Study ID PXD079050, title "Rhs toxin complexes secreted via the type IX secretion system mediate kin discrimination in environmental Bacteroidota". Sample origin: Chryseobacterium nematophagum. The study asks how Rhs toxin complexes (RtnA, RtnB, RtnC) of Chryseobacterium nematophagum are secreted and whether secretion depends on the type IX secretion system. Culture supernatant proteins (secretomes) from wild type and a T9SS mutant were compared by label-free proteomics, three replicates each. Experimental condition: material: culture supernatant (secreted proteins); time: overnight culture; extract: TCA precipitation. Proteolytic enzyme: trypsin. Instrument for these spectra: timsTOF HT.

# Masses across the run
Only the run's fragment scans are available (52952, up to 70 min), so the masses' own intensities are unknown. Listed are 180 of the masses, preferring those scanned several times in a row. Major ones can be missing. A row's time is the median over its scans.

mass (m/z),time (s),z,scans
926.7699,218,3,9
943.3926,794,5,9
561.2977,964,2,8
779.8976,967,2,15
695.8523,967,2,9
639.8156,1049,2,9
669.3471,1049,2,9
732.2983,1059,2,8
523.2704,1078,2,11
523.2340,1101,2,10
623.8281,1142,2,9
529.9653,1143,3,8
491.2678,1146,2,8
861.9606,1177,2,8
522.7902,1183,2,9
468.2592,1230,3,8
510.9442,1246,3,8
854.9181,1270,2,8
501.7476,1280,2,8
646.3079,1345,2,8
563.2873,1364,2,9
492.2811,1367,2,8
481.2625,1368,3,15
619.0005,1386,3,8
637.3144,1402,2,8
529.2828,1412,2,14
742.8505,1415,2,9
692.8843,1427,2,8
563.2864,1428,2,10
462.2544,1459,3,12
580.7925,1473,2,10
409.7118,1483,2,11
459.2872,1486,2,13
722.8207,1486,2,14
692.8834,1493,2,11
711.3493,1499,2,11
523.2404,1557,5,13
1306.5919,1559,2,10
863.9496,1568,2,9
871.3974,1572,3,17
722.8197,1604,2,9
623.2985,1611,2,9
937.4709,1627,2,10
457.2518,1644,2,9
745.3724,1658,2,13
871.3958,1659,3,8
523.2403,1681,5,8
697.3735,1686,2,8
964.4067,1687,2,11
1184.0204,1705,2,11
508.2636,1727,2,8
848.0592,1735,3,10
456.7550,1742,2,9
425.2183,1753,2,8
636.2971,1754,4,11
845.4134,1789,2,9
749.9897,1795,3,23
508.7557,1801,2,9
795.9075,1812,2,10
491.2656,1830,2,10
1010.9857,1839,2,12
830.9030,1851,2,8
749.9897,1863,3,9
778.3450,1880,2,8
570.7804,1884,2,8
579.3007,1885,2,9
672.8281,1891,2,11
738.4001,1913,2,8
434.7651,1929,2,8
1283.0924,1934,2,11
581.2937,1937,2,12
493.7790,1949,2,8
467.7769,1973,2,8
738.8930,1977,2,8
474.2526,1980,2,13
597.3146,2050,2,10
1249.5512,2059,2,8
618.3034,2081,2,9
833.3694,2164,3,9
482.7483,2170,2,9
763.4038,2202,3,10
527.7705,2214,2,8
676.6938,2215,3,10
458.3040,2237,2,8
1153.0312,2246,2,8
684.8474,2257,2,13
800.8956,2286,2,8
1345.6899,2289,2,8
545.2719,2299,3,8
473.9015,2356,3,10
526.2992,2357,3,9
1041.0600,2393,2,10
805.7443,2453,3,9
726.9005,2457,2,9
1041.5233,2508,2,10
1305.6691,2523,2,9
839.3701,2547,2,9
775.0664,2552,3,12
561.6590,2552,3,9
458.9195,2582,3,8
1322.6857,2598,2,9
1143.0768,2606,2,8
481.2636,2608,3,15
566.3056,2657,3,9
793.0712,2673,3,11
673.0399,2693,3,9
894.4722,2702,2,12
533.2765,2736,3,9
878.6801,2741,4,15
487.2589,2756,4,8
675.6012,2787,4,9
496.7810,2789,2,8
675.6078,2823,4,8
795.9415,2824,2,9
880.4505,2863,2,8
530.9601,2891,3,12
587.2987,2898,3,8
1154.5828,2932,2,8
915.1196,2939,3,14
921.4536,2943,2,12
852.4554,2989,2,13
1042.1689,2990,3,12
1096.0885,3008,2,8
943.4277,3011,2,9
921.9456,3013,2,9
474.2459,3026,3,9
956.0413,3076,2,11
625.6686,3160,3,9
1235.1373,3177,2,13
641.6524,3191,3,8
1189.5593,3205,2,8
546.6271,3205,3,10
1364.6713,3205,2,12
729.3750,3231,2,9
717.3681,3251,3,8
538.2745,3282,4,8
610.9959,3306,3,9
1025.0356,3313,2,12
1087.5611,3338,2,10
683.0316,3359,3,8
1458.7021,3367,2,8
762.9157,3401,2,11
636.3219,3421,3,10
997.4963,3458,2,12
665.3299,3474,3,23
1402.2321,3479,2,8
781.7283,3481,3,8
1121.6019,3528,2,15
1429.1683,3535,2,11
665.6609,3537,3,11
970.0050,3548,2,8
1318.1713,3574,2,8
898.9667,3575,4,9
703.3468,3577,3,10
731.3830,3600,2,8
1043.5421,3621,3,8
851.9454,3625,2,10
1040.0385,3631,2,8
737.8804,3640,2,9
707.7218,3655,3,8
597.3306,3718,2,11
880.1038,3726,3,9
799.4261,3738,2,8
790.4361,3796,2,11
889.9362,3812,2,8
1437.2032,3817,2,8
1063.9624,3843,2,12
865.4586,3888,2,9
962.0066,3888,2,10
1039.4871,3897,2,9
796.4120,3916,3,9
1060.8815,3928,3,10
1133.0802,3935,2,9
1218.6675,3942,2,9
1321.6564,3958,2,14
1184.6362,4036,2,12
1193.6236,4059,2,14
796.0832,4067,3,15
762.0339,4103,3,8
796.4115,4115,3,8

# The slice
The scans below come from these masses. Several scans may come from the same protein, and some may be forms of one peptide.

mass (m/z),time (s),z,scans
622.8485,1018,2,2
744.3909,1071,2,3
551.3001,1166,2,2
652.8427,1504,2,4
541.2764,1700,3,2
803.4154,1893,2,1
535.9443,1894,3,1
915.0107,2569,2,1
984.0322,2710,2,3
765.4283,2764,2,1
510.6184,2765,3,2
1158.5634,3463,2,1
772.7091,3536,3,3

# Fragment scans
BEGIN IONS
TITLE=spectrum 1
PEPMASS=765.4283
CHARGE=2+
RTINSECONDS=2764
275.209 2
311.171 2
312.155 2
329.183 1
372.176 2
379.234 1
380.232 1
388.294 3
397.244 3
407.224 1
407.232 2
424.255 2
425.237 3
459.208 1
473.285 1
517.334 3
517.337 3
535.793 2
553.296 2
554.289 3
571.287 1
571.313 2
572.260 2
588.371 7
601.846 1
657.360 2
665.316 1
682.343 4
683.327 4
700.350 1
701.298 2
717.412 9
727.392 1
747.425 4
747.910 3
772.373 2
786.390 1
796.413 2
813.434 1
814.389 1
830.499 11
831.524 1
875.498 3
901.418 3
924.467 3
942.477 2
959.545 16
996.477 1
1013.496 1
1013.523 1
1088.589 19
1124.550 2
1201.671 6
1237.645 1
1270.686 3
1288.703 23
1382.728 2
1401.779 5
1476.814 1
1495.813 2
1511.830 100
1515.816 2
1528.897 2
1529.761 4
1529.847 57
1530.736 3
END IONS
Peptide: QLSIEELEAEIKK
Confidence in the match: 99%
From: GatB/YqeY domain-containing protein (D1631_03710, A0A3M7TCB7)
Peak annotations: 1529.847 = precursor | 1288.703 = y11 | 1088.589 = y9 | 959.545 = y8 | 830.499 = y7 | 717.412 = y6 | 588.371 = y5 | 1201.671 = y10 | 1401.779 = y12 | 683.327 = b6-NH3 | 682.343 = b6-H2O | 1270.686 = y11-H2O | 425.237 = b4-NH3 | 388.294 = y3 | 517.334 = y4 | 554.289 = b5-NH3 | 924.467 = b8-H2O | 553.296 = b5-H2O | 571.313 = b5 | 424.255 = b4-H2O | 275.209 = y2 | 942.477 = b8 | 1124.550 = b10-H2O | 796.413 = b7-NH3 | 372.176 = internal IEE | 407.232 = y7-NH3++ | 311.171 = b3-H2O | 312.155 = b3-NH3 | 535.793 = y9-H2O++ | 813.434 = b7 | 329.183 = b3 | 996.477 = b9-NH3 | 459.208 = internal SIEE | 1237.645 = b11-H2O | 700.350 = b6 | 1013.523 = b9

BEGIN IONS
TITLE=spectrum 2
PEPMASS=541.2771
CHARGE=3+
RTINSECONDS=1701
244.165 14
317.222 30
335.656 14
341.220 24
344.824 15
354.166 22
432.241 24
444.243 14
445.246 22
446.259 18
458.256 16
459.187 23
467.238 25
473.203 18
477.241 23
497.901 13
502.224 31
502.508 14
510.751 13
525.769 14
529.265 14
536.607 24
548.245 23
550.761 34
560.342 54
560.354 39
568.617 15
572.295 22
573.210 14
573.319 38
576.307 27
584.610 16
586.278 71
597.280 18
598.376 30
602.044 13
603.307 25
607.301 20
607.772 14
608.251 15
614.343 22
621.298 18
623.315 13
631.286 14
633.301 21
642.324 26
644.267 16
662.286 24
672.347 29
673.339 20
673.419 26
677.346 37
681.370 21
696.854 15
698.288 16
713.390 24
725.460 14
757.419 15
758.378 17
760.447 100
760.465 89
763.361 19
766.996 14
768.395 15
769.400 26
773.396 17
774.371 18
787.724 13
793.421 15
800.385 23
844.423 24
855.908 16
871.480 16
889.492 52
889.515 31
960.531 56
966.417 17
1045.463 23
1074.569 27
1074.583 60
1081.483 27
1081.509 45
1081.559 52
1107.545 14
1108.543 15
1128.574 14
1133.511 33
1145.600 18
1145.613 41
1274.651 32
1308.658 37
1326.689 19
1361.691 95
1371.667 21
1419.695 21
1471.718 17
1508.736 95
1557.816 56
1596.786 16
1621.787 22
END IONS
Peptide: IM[Oxidation]SEANAESIKDLGK
Confidence in the match: 99%
From: GatB/YqeY domain-containing protein (D1631_03710, A0A3M7TCB7)
Peak annotations: 1361.691 = y13 | 1508.736 = y14 | 760.465 = y7 | 1074.583 = y10 | 960.531 = y9 | 560.342 = y5 | 889.492 = y8 | 1145.613 = y11 | 573.319 = y11++ | 1274.651 = y12 | 317.222 = y3 | 672.347 = y13-H2O++ | 673.419 = y6 | 432.241 = y4 | 662.286 = b6 | 459.187 = b4-H2O | 1045.463 = b10-NH3 | 548.245 = b5 | 445.246 = y8++ | 644.267 = b6-H2O | 871.480 = y8-H2O | 1128.574 = y11-NH3 | 444.243 = internal SIKD

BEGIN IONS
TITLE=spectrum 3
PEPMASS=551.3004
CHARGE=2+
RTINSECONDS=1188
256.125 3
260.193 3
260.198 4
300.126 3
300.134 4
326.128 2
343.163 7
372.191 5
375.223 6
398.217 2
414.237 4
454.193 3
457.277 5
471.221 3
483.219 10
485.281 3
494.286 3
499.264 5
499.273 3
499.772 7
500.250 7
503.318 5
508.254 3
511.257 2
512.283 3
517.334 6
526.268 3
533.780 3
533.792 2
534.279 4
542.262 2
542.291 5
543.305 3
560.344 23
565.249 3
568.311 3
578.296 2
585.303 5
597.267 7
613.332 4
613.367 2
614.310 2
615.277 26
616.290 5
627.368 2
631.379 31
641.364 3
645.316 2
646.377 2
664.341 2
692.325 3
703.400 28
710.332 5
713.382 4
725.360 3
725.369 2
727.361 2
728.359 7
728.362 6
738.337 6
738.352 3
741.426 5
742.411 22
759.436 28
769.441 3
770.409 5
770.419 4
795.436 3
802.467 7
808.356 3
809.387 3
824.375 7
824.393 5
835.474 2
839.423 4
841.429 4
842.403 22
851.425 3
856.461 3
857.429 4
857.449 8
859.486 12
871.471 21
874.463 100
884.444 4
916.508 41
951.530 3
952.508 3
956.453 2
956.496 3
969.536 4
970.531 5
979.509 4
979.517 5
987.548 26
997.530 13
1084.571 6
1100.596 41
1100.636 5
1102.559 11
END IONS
Peptide: NLDQAGKDIK
Confidence in the match: 99%
From: Uncharacterized protein (D1631_03695, A0A3M7TCW2)
Peak annotations: 874.463 = y8 | 631.379 = y6 | 759.436 = y7 | 987.548 = y9 | 560.344 = y5 | 842.403 = b8 | 742.411 = y7-NH3 | 343.163 = b3 | 375.223 = y3 | 741.426 = y7-H2O | 503.318 = y4 | 970.531 = y9-NH3 | 824.393 = b8-H2O | 542.291 = precursor-H2O++ | 372.191 = internal AGKD | 969.536 = y9-H2O | 857.429 = y8-NH3 | 414.237 = internal GKDI | 260.198 = y2 | 454.193 = b4-NH3 | 856.461 = y8-H2O | 494.286 = y9++ | 471.221 = b4 | 485.281 = y9-H2O++ | 543.305 = y5-NH3 | 613.367 = y6-H2O | 542.262 = b5

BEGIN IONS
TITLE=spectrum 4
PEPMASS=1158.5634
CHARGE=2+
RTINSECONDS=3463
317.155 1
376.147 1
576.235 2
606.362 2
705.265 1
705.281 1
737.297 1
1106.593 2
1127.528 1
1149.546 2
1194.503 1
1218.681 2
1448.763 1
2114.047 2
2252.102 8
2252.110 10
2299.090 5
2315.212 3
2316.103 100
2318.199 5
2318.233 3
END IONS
Peptide: SDLEMQ[Deamidated]YETLQEELM[Oxidation]ALKK
Confidence in the match: 85%
Alternative assignments: SDLEMQYETLQEELM[Oxidation]ALKK picked at isotope +1 - 5%
Either deamidation, or the instrument picked a heavier isotope.
From: Keratin, type I cytoskeletal 9 (KRT9, P35527, Homo sapiens) (or a close relative), a common contaminant
Peak annotations (first sequence): 2316.103 = precursor | 2114.047 = y17 | 1149.546 = precursor-H2O++ | 1218.681 = y10 | 606.362 = y5 | 576.235 = b5 | 1194.503 = b10-NH3 | 705.281 = b6 | 1448.763 = y12

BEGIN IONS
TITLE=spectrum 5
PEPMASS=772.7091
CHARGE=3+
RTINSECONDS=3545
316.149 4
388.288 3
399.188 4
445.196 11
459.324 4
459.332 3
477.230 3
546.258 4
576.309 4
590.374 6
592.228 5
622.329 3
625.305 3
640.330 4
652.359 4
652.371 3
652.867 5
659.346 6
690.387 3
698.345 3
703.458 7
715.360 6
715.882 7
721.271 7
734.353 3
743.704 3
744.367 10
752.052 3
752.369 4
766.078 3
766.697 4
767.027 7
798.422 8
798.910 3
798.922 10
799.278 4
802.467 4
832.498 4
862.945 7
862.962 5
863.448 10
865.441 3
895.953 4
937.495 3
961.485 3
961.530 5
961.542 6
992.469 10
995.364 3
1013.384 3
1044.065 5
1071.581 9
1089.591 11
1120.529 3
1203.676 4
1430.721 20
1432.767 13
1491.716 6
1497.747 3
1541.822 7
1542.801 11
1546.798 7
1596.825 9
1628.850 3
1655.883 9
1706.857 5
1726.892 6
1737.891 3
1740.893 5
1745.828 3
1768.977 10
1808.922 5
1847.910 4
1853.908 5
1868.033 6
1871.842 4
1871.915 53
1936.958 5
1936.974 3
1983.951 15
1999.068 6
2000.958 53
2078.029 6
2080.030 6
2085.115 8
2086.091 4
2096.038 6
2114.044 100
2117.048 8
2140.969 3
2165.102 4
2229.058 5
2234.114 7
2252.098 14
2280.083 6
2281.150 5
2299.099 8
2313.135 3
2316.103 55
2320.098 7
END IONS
Peptide: SDLEM[Oxidation]Q[Deamidated]YETLQEELMALKK
Confidence in the match: 98%
From: Keratin, type I cytoskeletal 9 (KRT9, P35527, Homo sapiens) (or a close relative), a common contaminant
Peak annotations: 2114.044 = y17 | 2316.103 = precursor | 1871.915 = y15 | 2000.958 = y16 | 1983.951 = y16-NH3 | 1432.767 = y12 | 445.196 = b4 | 1089.591 = y9 | 992.469 = y16-NH3++ | 798.922 = y13++ isotope | 863.448 = y14++ isotope | 1071.581 = y9-H2O | 798.422 = y13++ | 862.945 = y14++ | 721.271 = b6 | 703.458 = y6 | 767.027 = precursor-NH3+++ | 2096.038 = y17-H2O | 961.542 = y8 | 590.374 = y5 | 1706.857 = y14-H2O | 2229.058 = y18 | 1853.908 = y15-H2O | 1936.958 = y16-CH4SO | 592.228 = b5 | 832.498 = y7 | 766.697 = precursor-H2O+++ | 316.149 = b3 | 459.332 = y4 | 995.364 = b8-H2O | 1013.384 = b8 | 388.288 = y3 | 652.371 = y11++

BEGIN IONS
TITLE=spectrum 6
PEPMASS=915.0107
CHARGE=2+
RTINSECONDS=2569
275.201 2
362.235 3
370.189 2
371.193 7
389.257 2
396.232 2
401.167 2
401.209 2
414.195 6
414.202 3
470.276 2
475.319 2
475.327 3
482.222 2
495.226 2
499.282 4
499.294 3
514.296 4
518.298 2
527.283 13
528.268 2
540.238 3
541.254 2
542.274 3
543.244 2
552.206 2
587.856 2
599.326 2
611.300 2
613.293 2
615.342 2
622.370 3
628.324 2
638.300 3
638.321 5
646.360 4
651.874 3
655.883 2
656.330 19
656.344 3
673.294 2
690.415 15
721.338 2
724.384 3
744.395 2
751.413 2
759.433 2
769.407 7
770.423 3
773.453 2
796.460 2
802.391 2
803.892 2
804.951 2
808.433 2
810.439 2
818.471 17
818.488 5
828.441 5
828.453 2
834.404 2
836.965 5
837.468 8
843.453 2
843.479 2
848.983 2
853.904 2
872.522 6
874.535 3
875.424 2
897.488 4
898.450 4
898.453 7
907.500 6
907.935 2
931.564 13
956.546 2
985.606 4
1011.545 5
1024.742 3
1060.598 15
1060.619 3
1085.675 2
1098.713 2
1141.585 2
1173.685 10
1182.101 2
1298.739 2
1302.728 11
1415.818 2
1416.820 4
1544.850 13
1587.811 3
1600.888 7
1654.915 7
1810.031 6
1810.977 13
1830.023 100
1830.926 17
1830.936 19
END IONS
Peptide: GVQELEIELQSQLSKK
Confidence in the match: 99%
From: Keratin, type I cytoskeletal 9 (KRT9, P35527, Homo sapiens) (or a close relative), a common contaminant
Peak annotations: 656.330 = b6 | 818.471 = y7 | 690.415 = y6 | 1060.598 = y9 | 1544.850 = y13 | 527.283 = b5 | 931.564 = y8 | 1302.728 = y11 | 1173.685 = y10 | 837.468 = y14++ isotope | 898.453 = b8 | 1654.915 = y14-H2O | 769.407 = b7 | 371.193 = internal QEL | 414.195 = b4 | 638.321 = b6-H2O | 828.441 = y14-NH3++ | 1011.545 = b9 | 836.965 = y14++ | 651.874 = y11++ | 362.235 = y3 | 475.327 = y4 | 1415.818 = y12 | 751.413 = b7-H2O

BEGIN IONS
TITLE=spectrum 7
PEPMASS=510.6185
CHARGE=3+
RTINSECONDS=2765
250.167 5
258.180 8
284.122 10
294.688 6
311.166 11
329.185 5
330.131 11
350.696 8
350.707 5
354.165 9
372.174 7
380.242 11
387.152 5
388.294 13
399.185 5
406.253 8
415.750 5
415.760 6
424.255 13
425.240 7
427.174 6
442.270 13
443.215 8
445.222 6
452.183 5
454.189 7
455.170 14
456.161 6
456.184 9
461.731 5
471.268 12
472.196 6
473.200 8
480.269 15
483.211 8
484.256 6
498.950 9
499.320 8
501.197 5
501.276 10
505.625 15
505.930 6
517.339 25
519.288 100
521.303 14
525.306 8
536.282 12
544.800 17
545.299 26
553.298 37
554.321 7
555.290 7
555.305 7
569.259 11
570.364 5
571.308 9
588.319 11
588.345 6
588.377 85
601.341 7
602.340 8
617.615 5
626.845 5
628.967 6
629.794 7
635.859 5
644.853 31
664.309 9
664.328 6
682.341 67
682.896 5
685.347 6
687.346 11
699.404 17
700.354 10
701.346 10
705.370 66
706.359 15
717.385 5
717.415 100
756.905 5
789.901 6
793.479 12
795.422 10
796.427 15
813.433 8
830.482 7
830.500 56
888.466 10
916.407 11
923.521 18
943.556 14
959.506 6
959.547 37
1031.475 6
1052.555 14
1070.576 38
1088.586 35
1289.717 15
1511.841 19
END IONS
The same neutral mass as scan 1, at another charge and at about the same time. The peaks in common include scan 1's b7, y3, y4, y5, y6, y7, y8 and y9.
Peptide: QLSIEELEAEIKK
Confidence in the match: 99%
From: GatB/YqeY domain-containing protein (D1631_03710, A0A3M7TCB7)
Peak annotations: 717.415 = y6 | 588.377 = y5 | 682.341 = b6-H2O | 830.500 = y7 | 1070.576 = y9-H2O | 553.298 = b5-H2O | 959.547 = y8 | 1088.586 = y9 | 644.853 = y11++ | 517.339 = y4 | 544.800 = y9++ | 699.404 = y6-H2O | 480.269 = y8++ | 442.270 = b4 | 424.255 = b4-H2O | 388.294 = y3 | 471.268 = y8-H2O++ | 536.282 = y9-NH3++ | 330.131 = internal EAE | 311.166 = b3-H2O | 700.354 = b6 | 795.422 = b7-H2O | 571.308 = b5 | 258.180 = y2-NH3 | 813.433 = b7 | 443.215 = internal ELEA | 350.696 = y6-NH3++ | 499.320 = y4-H2O | 601.341 = y10++ | 425.240 = b4-NH3 | 294.688 = y5++ | 635.859 = y11-H2O++ | 570.364 = y5-H2O | 329.185 = b3 | 250.167 = y4-H2O++ | 415.750 = y7++

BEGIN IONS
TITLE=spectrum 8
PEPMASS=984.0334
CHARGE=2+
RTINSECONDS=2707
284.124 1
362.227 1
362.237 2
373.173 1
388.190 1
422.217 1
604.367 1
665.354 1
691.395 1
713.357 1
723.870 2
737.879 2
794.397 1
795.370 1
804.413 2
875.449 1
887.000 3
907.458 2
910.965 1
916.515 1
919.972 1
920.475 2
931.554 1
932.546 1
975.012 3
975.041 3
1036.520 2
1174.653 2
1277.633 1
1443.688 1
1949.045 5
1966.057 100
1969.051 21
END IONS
Peptide: HGVQELEIELQSQ[Deamidated]LSKK
Confidence in the match: 75%
Alternative assignments: HGVQELEIELQ[Deamidated]SQLSKK - 5%; anything else - 20%
Positional isomers that this scan does not fully resolve.
From: Keratin, type I cytoskeletal 9 (KRT9, P35527, Homo sapiens) (or a close relative), a common contaminant, if the peptide is right
Peak annotations (first sequence): 975.012 = precursor-H2O++ | 887.000 = y15++ | 1174.653 = y10 | 362.237 = y3 | 910.965 = b16++ | 932.546 = y8 | 604.367 = y5 | 794.397 = b14-H2O++ | 691.395 = y6 | 422.217 = b4

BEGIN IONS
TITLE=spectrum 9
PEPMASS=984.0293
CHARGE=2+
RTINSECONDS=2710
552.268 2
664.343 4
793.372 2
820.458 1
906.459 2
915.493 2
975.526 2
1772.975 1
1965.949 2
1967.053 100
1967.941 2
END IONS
Peptide: HGVQELEIELQ[Deamidated]SQLSKK
Confidence in the match: 45%
Alternative assignments: HGVQELEIELQSQ[Deamidated]LSKK - 40%; anything else - 15%
Positional isomers that this scan does not fully resolve.
From: Keratin, type I cytoskeletal 9 (KRT9, P35527, Homo sapiens) (or a close relative), a common contaminant
Peak annotations (first sequence): 664.343 = b6 | 975.526 = precursor-NH3++ | 906.459 = b8 | 793.372 = b7 | 915.493 = y16++ | 1772.975 = y15

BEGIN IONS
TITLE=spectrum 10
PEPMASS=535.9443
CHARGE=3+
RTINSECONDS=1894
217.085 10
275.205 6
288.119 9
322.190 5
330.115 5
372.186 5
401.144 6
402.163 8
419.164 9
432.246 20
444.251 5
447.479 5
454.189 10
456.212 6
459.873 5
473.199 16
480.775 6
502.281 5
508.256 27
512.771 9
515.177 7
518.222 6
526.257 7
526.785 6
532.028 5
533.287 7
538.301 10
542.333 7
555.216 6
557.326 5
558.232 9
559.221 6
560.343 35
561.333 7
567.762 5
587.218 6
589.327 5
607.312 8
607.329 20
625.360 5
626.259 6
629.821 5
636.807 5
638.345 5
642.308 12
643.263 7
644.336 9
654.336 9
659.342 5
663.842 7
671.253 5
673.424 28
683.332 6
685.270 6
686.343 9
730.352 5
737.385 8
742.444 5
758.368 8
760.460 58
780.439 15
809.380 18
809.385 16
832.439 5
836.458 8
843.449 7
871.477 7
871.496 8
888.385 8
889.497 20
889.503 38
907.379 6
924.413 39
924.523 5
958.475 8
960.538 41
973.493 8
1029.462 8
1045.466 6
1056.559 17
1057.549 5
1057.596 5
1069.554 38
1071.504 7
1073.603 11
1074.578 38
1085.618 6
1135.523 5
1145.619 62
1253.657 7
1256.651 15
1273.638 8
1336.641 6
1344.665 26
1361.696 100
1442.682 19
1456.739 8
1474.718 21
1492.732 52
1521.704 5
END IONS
Against scan 2, this peptide measures about 16.00 Da lighter. The peaks in common include that scan's y5, y6, y7, y8, y9, y10, y11 and y13. Shifted by that mass: that scan's y14 to 1492.732.
Peptide: IMSEANAESIKDLGK
Confidence in the match: 99%
From: GatB/YqeY domain-containing protein (D1631_03710, A0A3M7TCB7)
Peak annotations: 1361.696 = y13 | 1145.619 = y11 | 760.460 = y7 | 1492.732 = y14 | 960.538 = y9 | 1074.578 = y10 | 560.343 = y5 | 673.424 = y6 | 1344.665 = y13-NH3 | 1474.718 = y14-H2O | 889.497 = y8 | 432.246 = y4 | 1442.682 = b14-NH3 | 1056.559 = y10-H2O | 1256.651 = y12-H2O | 419.164 = internal MSEA | 288.119 = internal SEA | 1029.462 = b10-NH3 | 402.163 = internal SEAN | 871.496 = y8-H2O | 542.333 = y5-H2O | 480.775 = y9++ | 1057.549 = y10-NH3 | 730.352 = b14++ | 742.444 = y7-H2O

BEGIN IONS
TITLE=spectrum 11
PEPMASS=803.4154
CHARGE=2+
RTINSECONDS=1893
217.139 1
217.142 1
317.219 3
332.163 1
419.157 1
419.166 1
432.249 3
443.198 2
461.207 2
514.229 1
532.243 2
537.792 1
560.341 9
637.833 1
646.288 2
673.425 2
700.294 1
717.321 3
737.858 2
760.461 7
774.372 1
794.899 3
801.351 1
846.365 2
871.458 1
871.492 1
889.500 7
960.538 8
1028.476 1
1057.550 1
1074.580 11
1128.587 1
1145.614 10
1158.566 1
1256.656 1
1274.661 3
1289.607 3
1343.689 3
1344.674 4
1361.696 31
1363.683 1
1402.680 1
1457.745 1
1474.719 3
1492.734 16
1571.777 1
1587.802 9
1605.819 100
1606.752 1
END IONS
Same neutral mass as scan 10, at another charge and at about the same time. The peaks in common include that scan's y6, y7, y8, y9, y10, y11, y13 and y14.
Peptide: IMSEANAESIKDLGK
Confidence in the match: 99%
From: GatB/YqeY domain-containing protein (D1631_03710, A0A3M7TCB7)
Peak annotations: 1605.819 = precursor | 1361.696 = y13 | 1492.734 = y14 | 1074.580 = y10 | 1145.614 = y11 | 560.341 = y5 | 960.538 = y9 | 889.500 = y8 | 760.461 = y7 | 1344.674 = y13-NH3 | 1474.719 = y14-H2O | 1274.661 = y12 | 432.249 = y4 | 317.219 = y3 | 794.899 = precursor-NH3++ | 1289.607 = b12 | 1343.689 = y13-H2O | 717.321 = b7 | 673.425 = y6 | 461.207 = b4 | 846.365 = b8 | 443.198 = b4-H2O | 646.288 = b6 | 737.858 = y14-H2O++ | 532.243 = b5 | 700.294 = b7-NH3 | 637.833 = y12++ | 419.157 = internal MSEA | 1256.656 = y12-H2O | 1028.476 = b10-H2O | 332.163 = b3 | 1057.550 = y10-NH3 | 514.229 = b5-H2O | 871.492 = y8-H2O | 1128.587 = y11-NH3 | 1402.680 = b13 | 537.792 = y10++ | 217.139 = a2

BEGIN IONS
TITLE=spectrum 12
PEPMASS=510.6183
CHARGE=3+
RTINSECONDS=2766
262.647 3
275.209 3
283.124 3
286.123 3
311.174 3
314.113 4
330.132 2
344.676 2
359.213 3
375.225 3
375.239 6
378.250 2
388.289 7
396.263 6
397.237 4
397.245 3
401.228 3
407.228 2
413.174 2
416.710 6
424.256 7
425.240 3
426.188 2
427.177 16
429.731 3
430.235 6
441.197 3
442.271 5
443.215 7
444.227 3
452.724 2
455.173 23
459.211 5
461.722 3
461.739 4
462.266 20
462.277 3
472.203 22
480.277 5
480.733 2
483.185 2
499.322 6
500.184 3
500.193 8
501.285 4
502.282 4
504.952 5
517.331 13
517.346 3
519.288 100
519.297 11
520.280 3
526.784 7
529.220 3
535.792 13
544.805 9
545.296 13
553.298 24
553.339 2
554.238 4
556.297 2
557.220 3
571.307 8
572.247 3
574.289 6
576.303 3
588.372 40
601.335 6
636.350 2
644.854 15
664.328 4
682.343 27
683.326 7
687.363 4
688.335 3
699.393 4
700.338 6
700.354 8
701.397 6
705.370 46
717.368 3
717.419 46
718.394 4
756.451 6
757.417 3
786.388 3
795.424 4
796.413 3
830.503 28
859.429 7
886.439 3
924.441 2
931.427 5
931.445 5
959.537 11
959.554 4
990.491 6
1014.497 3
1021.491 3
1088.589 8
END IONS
Same precursor as scan 7 and at about the same time. Shared peaks include that scan's y6, y7, y8, y8++, y9, y9++, y10++ and y11++.
Peptide: QLSIEELEAEIKK
Confidence in the match: 99%
From: GatB/YqeY domain-containing protein (D1631_03710, A0A3M7TCB7)
Peak annotations: 717.419 = y6 | 588.372 = y5 | 830.503 = y7 | 682.343 = b6-H2O | 553.298 = b5-H2O | 644.854 = y11++ | 517.331 = y4 | 535.792 = y9-H2O++ | 959.537 = y8 | 544.805 = y9++ | 1088.589 = y9 | 571.307 = b5 | 700.354 = b6 | 443.215 = internal ELEA | 683.326 = b6-NH3 | 424.256 = b4-H2O | 388.289 = y3 | 601.335 = y10++ | 701.397 = y12++ | 499.322 = y4-H2O | 504.952 = precursor-NH3+++ | 480.277 = y8++ | 442.271 = b4 | 459.211 = internal SIEE | 699.393 = y6-H2O | 795.424 = b7-H2O | 311.174 = b3-H2O | 425.240 = b4-NH3 | 796.413 = b7-NH3 | 275.209 = y2 | 401.228 = y10+++ | 359.213 = y6++ | 330.132 = internal EAE | 636.350 = y11-NH3++

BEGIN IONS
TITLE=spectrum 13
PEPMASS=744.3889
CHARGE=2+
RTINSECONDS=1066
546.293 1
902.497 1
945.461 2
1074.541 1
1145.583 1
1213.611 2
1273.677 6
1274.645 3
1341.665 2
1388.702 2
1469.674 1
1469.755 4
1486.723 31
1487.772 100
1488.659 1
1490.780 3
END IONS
Peptide: VDKAGDKIDEAAQK
Confidence in the match: 90%
From: Uncharacterized protein (D1631_03695, A0A3M7TCW2)
Peak annotations: 1487.772 = precursor | 1273.677 = y12 | 1388.702 = y13 | 1341.665 = b13 | 1213.611 = b12 | 1145.583 = y11 | 902.497 = y8 | 1074.541 = y10 | 546.293 = y5

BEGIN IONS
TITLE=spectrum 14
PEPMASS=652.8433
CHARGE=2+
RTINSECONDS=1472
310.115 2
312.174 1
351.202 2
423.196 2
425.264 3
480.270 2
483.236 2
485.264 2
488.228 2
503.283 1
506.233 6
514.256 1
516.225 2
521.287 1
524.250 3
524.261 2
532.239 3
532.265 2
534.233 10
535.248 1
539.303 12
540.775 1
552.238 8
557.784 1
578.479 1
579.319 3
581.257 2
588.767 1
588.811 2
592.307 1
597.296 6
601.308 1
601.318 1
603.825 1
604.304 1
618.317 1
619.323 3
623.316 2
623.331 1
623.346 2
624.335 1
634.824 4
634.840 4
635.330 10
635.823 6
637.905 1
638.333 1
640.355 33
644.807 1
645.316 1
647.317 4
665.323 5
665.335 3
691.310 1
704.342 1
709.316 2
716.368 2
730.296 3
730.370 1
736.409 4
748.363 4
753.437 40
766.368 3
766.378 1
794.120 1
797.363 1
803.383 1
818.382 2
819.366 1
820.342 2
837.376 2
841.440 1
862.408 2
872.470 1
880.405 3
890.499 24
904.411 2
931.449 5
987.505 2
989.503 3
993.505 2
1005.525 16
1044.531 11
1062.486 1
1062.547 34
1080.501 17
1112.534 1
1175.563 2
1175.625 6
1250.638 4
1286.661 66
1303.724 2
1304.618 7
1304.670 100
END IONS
Peptide: not identified

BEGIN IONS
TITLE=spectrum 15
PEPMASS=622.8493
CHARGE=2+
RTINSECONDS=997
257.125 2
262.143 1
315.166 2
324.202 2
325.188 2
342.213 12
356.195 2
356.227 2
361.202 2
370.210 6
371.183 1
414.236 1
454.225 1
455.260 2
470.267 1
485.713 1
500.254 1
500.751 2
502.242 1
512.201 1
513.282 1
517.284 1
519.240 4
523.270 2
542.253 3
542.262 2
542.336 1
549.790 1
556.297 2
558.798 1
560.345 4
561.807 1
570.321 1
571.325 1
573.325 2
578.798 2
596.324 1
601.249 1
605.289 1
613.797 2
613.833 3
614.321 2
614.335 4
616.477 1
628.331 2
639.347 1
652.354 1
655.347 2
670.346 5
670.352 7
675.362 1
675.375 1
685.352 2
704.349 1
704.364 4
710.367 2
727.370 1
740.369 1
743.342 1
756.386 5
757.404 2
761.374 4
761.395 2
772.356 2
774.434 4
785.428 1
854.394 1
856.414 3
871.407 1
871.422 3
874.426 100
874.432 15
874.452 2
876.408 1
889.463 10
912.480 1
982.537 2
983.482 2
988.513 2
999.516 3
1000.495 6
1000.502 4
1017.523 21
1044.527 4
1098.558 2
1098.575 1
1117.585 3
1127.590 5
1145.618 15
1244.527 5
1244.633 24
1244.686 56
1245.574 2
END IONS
Peptide: VKQDVDAKVDK
Confidence in the match: 99%
From: Uncharacterized protein (D1631_03695, A0A3M7TCW2)
Peak annotations: 1244.686 = precursor | 1017.523 = y9 | 1145.618 = y10 | 889.463 = y8 | 1000.495 = y9-NH3 | 1127.590 = y10-H2O | 756.386 = b7 | 560.345 = y5 | 614.335 = precursor-NH3++ | 774.434 = y7 | 613.833 = precursor-H2O++ | 999.516 = y9-H2O | 500.751 = y9-NH3++ | 685.352 = b6 | 757.404 = y7-NH3 | 361.202 = y3 | 356.227 = b3 | 315.166 = internal DAK | 500.254 = y9-H2O++ | 570.321 = b5 | 414.236 = internal VDAK | 262.143 = y2 | 549.790 = b10++ | 454.225 = b4-NH3 | 675.362 = y6 | 1098.575 = b10 | 542.336 = y5-H2O

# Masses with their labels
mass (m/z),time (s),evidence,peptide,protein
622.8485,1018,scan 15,VKQDVDAKVDK,Uncharacterized protein (A0A3M7TCW2)
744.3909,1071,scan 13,VDKAGDKIDEAAQK,Uncharacterized protein (A0A3M7TCW2)
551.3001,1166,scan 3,NLDQAGKDIK,Uncharacterized protein (A0A3M7TCW2)
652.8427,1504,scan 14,unknown,-
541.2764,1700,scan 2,IM[Oxidation]SEANAESIKDLGK,GatB/YqeY domain-containing protein (A0A3M7TCB7)
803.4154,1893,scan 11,IMSEANAESIKDLGK,GatB/YqeY domain-containing protein (A0A3M7TCB7)
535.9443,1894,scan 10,IMSEANAESIKDLGK,GatB/YqeY domain-containing protein (A0A3M7TCB7)
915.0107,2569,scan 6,GVQELEIELQSQLSKK,"KRT9 of Homo sapiens (or a close relative), a contaminant"
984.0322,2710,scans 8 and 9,HGVQELEIELQSQ[Deamidated]LSKK (uncertain),"KRT9 of Homo sapiens (or a close relative), a contaminant, if the peptide is right"
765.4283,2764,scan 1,QLSIEELEAEIKK,GatB/YqeY domain-containing protein (A0A3M7TCB7)
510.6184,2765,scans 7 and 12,QLSIEELEAEIKK,GatB/YqeY domain-containing protein (A0A3M7TCB7)
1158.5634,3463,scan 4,SDLEMQ[Deamidated]YETLQEELM[Oxidation]ALKK,"KRT9 of Homo sapiens (or a close relative), a contaminant"
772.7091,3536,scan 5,SDLEM[Oxidation]Q[Deamidated]YETLQEELMALKK,"KRT9 of Homo sapiens (or a close relative), a contaminant"

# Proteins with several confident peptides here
- Scans 1, 2, 7, 10, 11 and 12: 2 peptides of GatB/YqeY domain-containing protein (D1631_03710, A0A3M7TCB7). These scans cover residues 94-121 of its 148 residues.
- Scans 3, 13 and 15: 3 peptides of Uncharacterized protein (D1631_03695, A0A3M7TCW2). These scans cover residues 58-79 and 83-92 of its 126 residues.
- Scans 4, 5, 6 and 9: 3 peptides of Keratin, type I cytoskeletal 9 (KRT9, P35527, Homo sapiens), a common contaminant. These scans cover residues 272-290 and 375-391 of its 623 residues. Scan 8 may belong here too.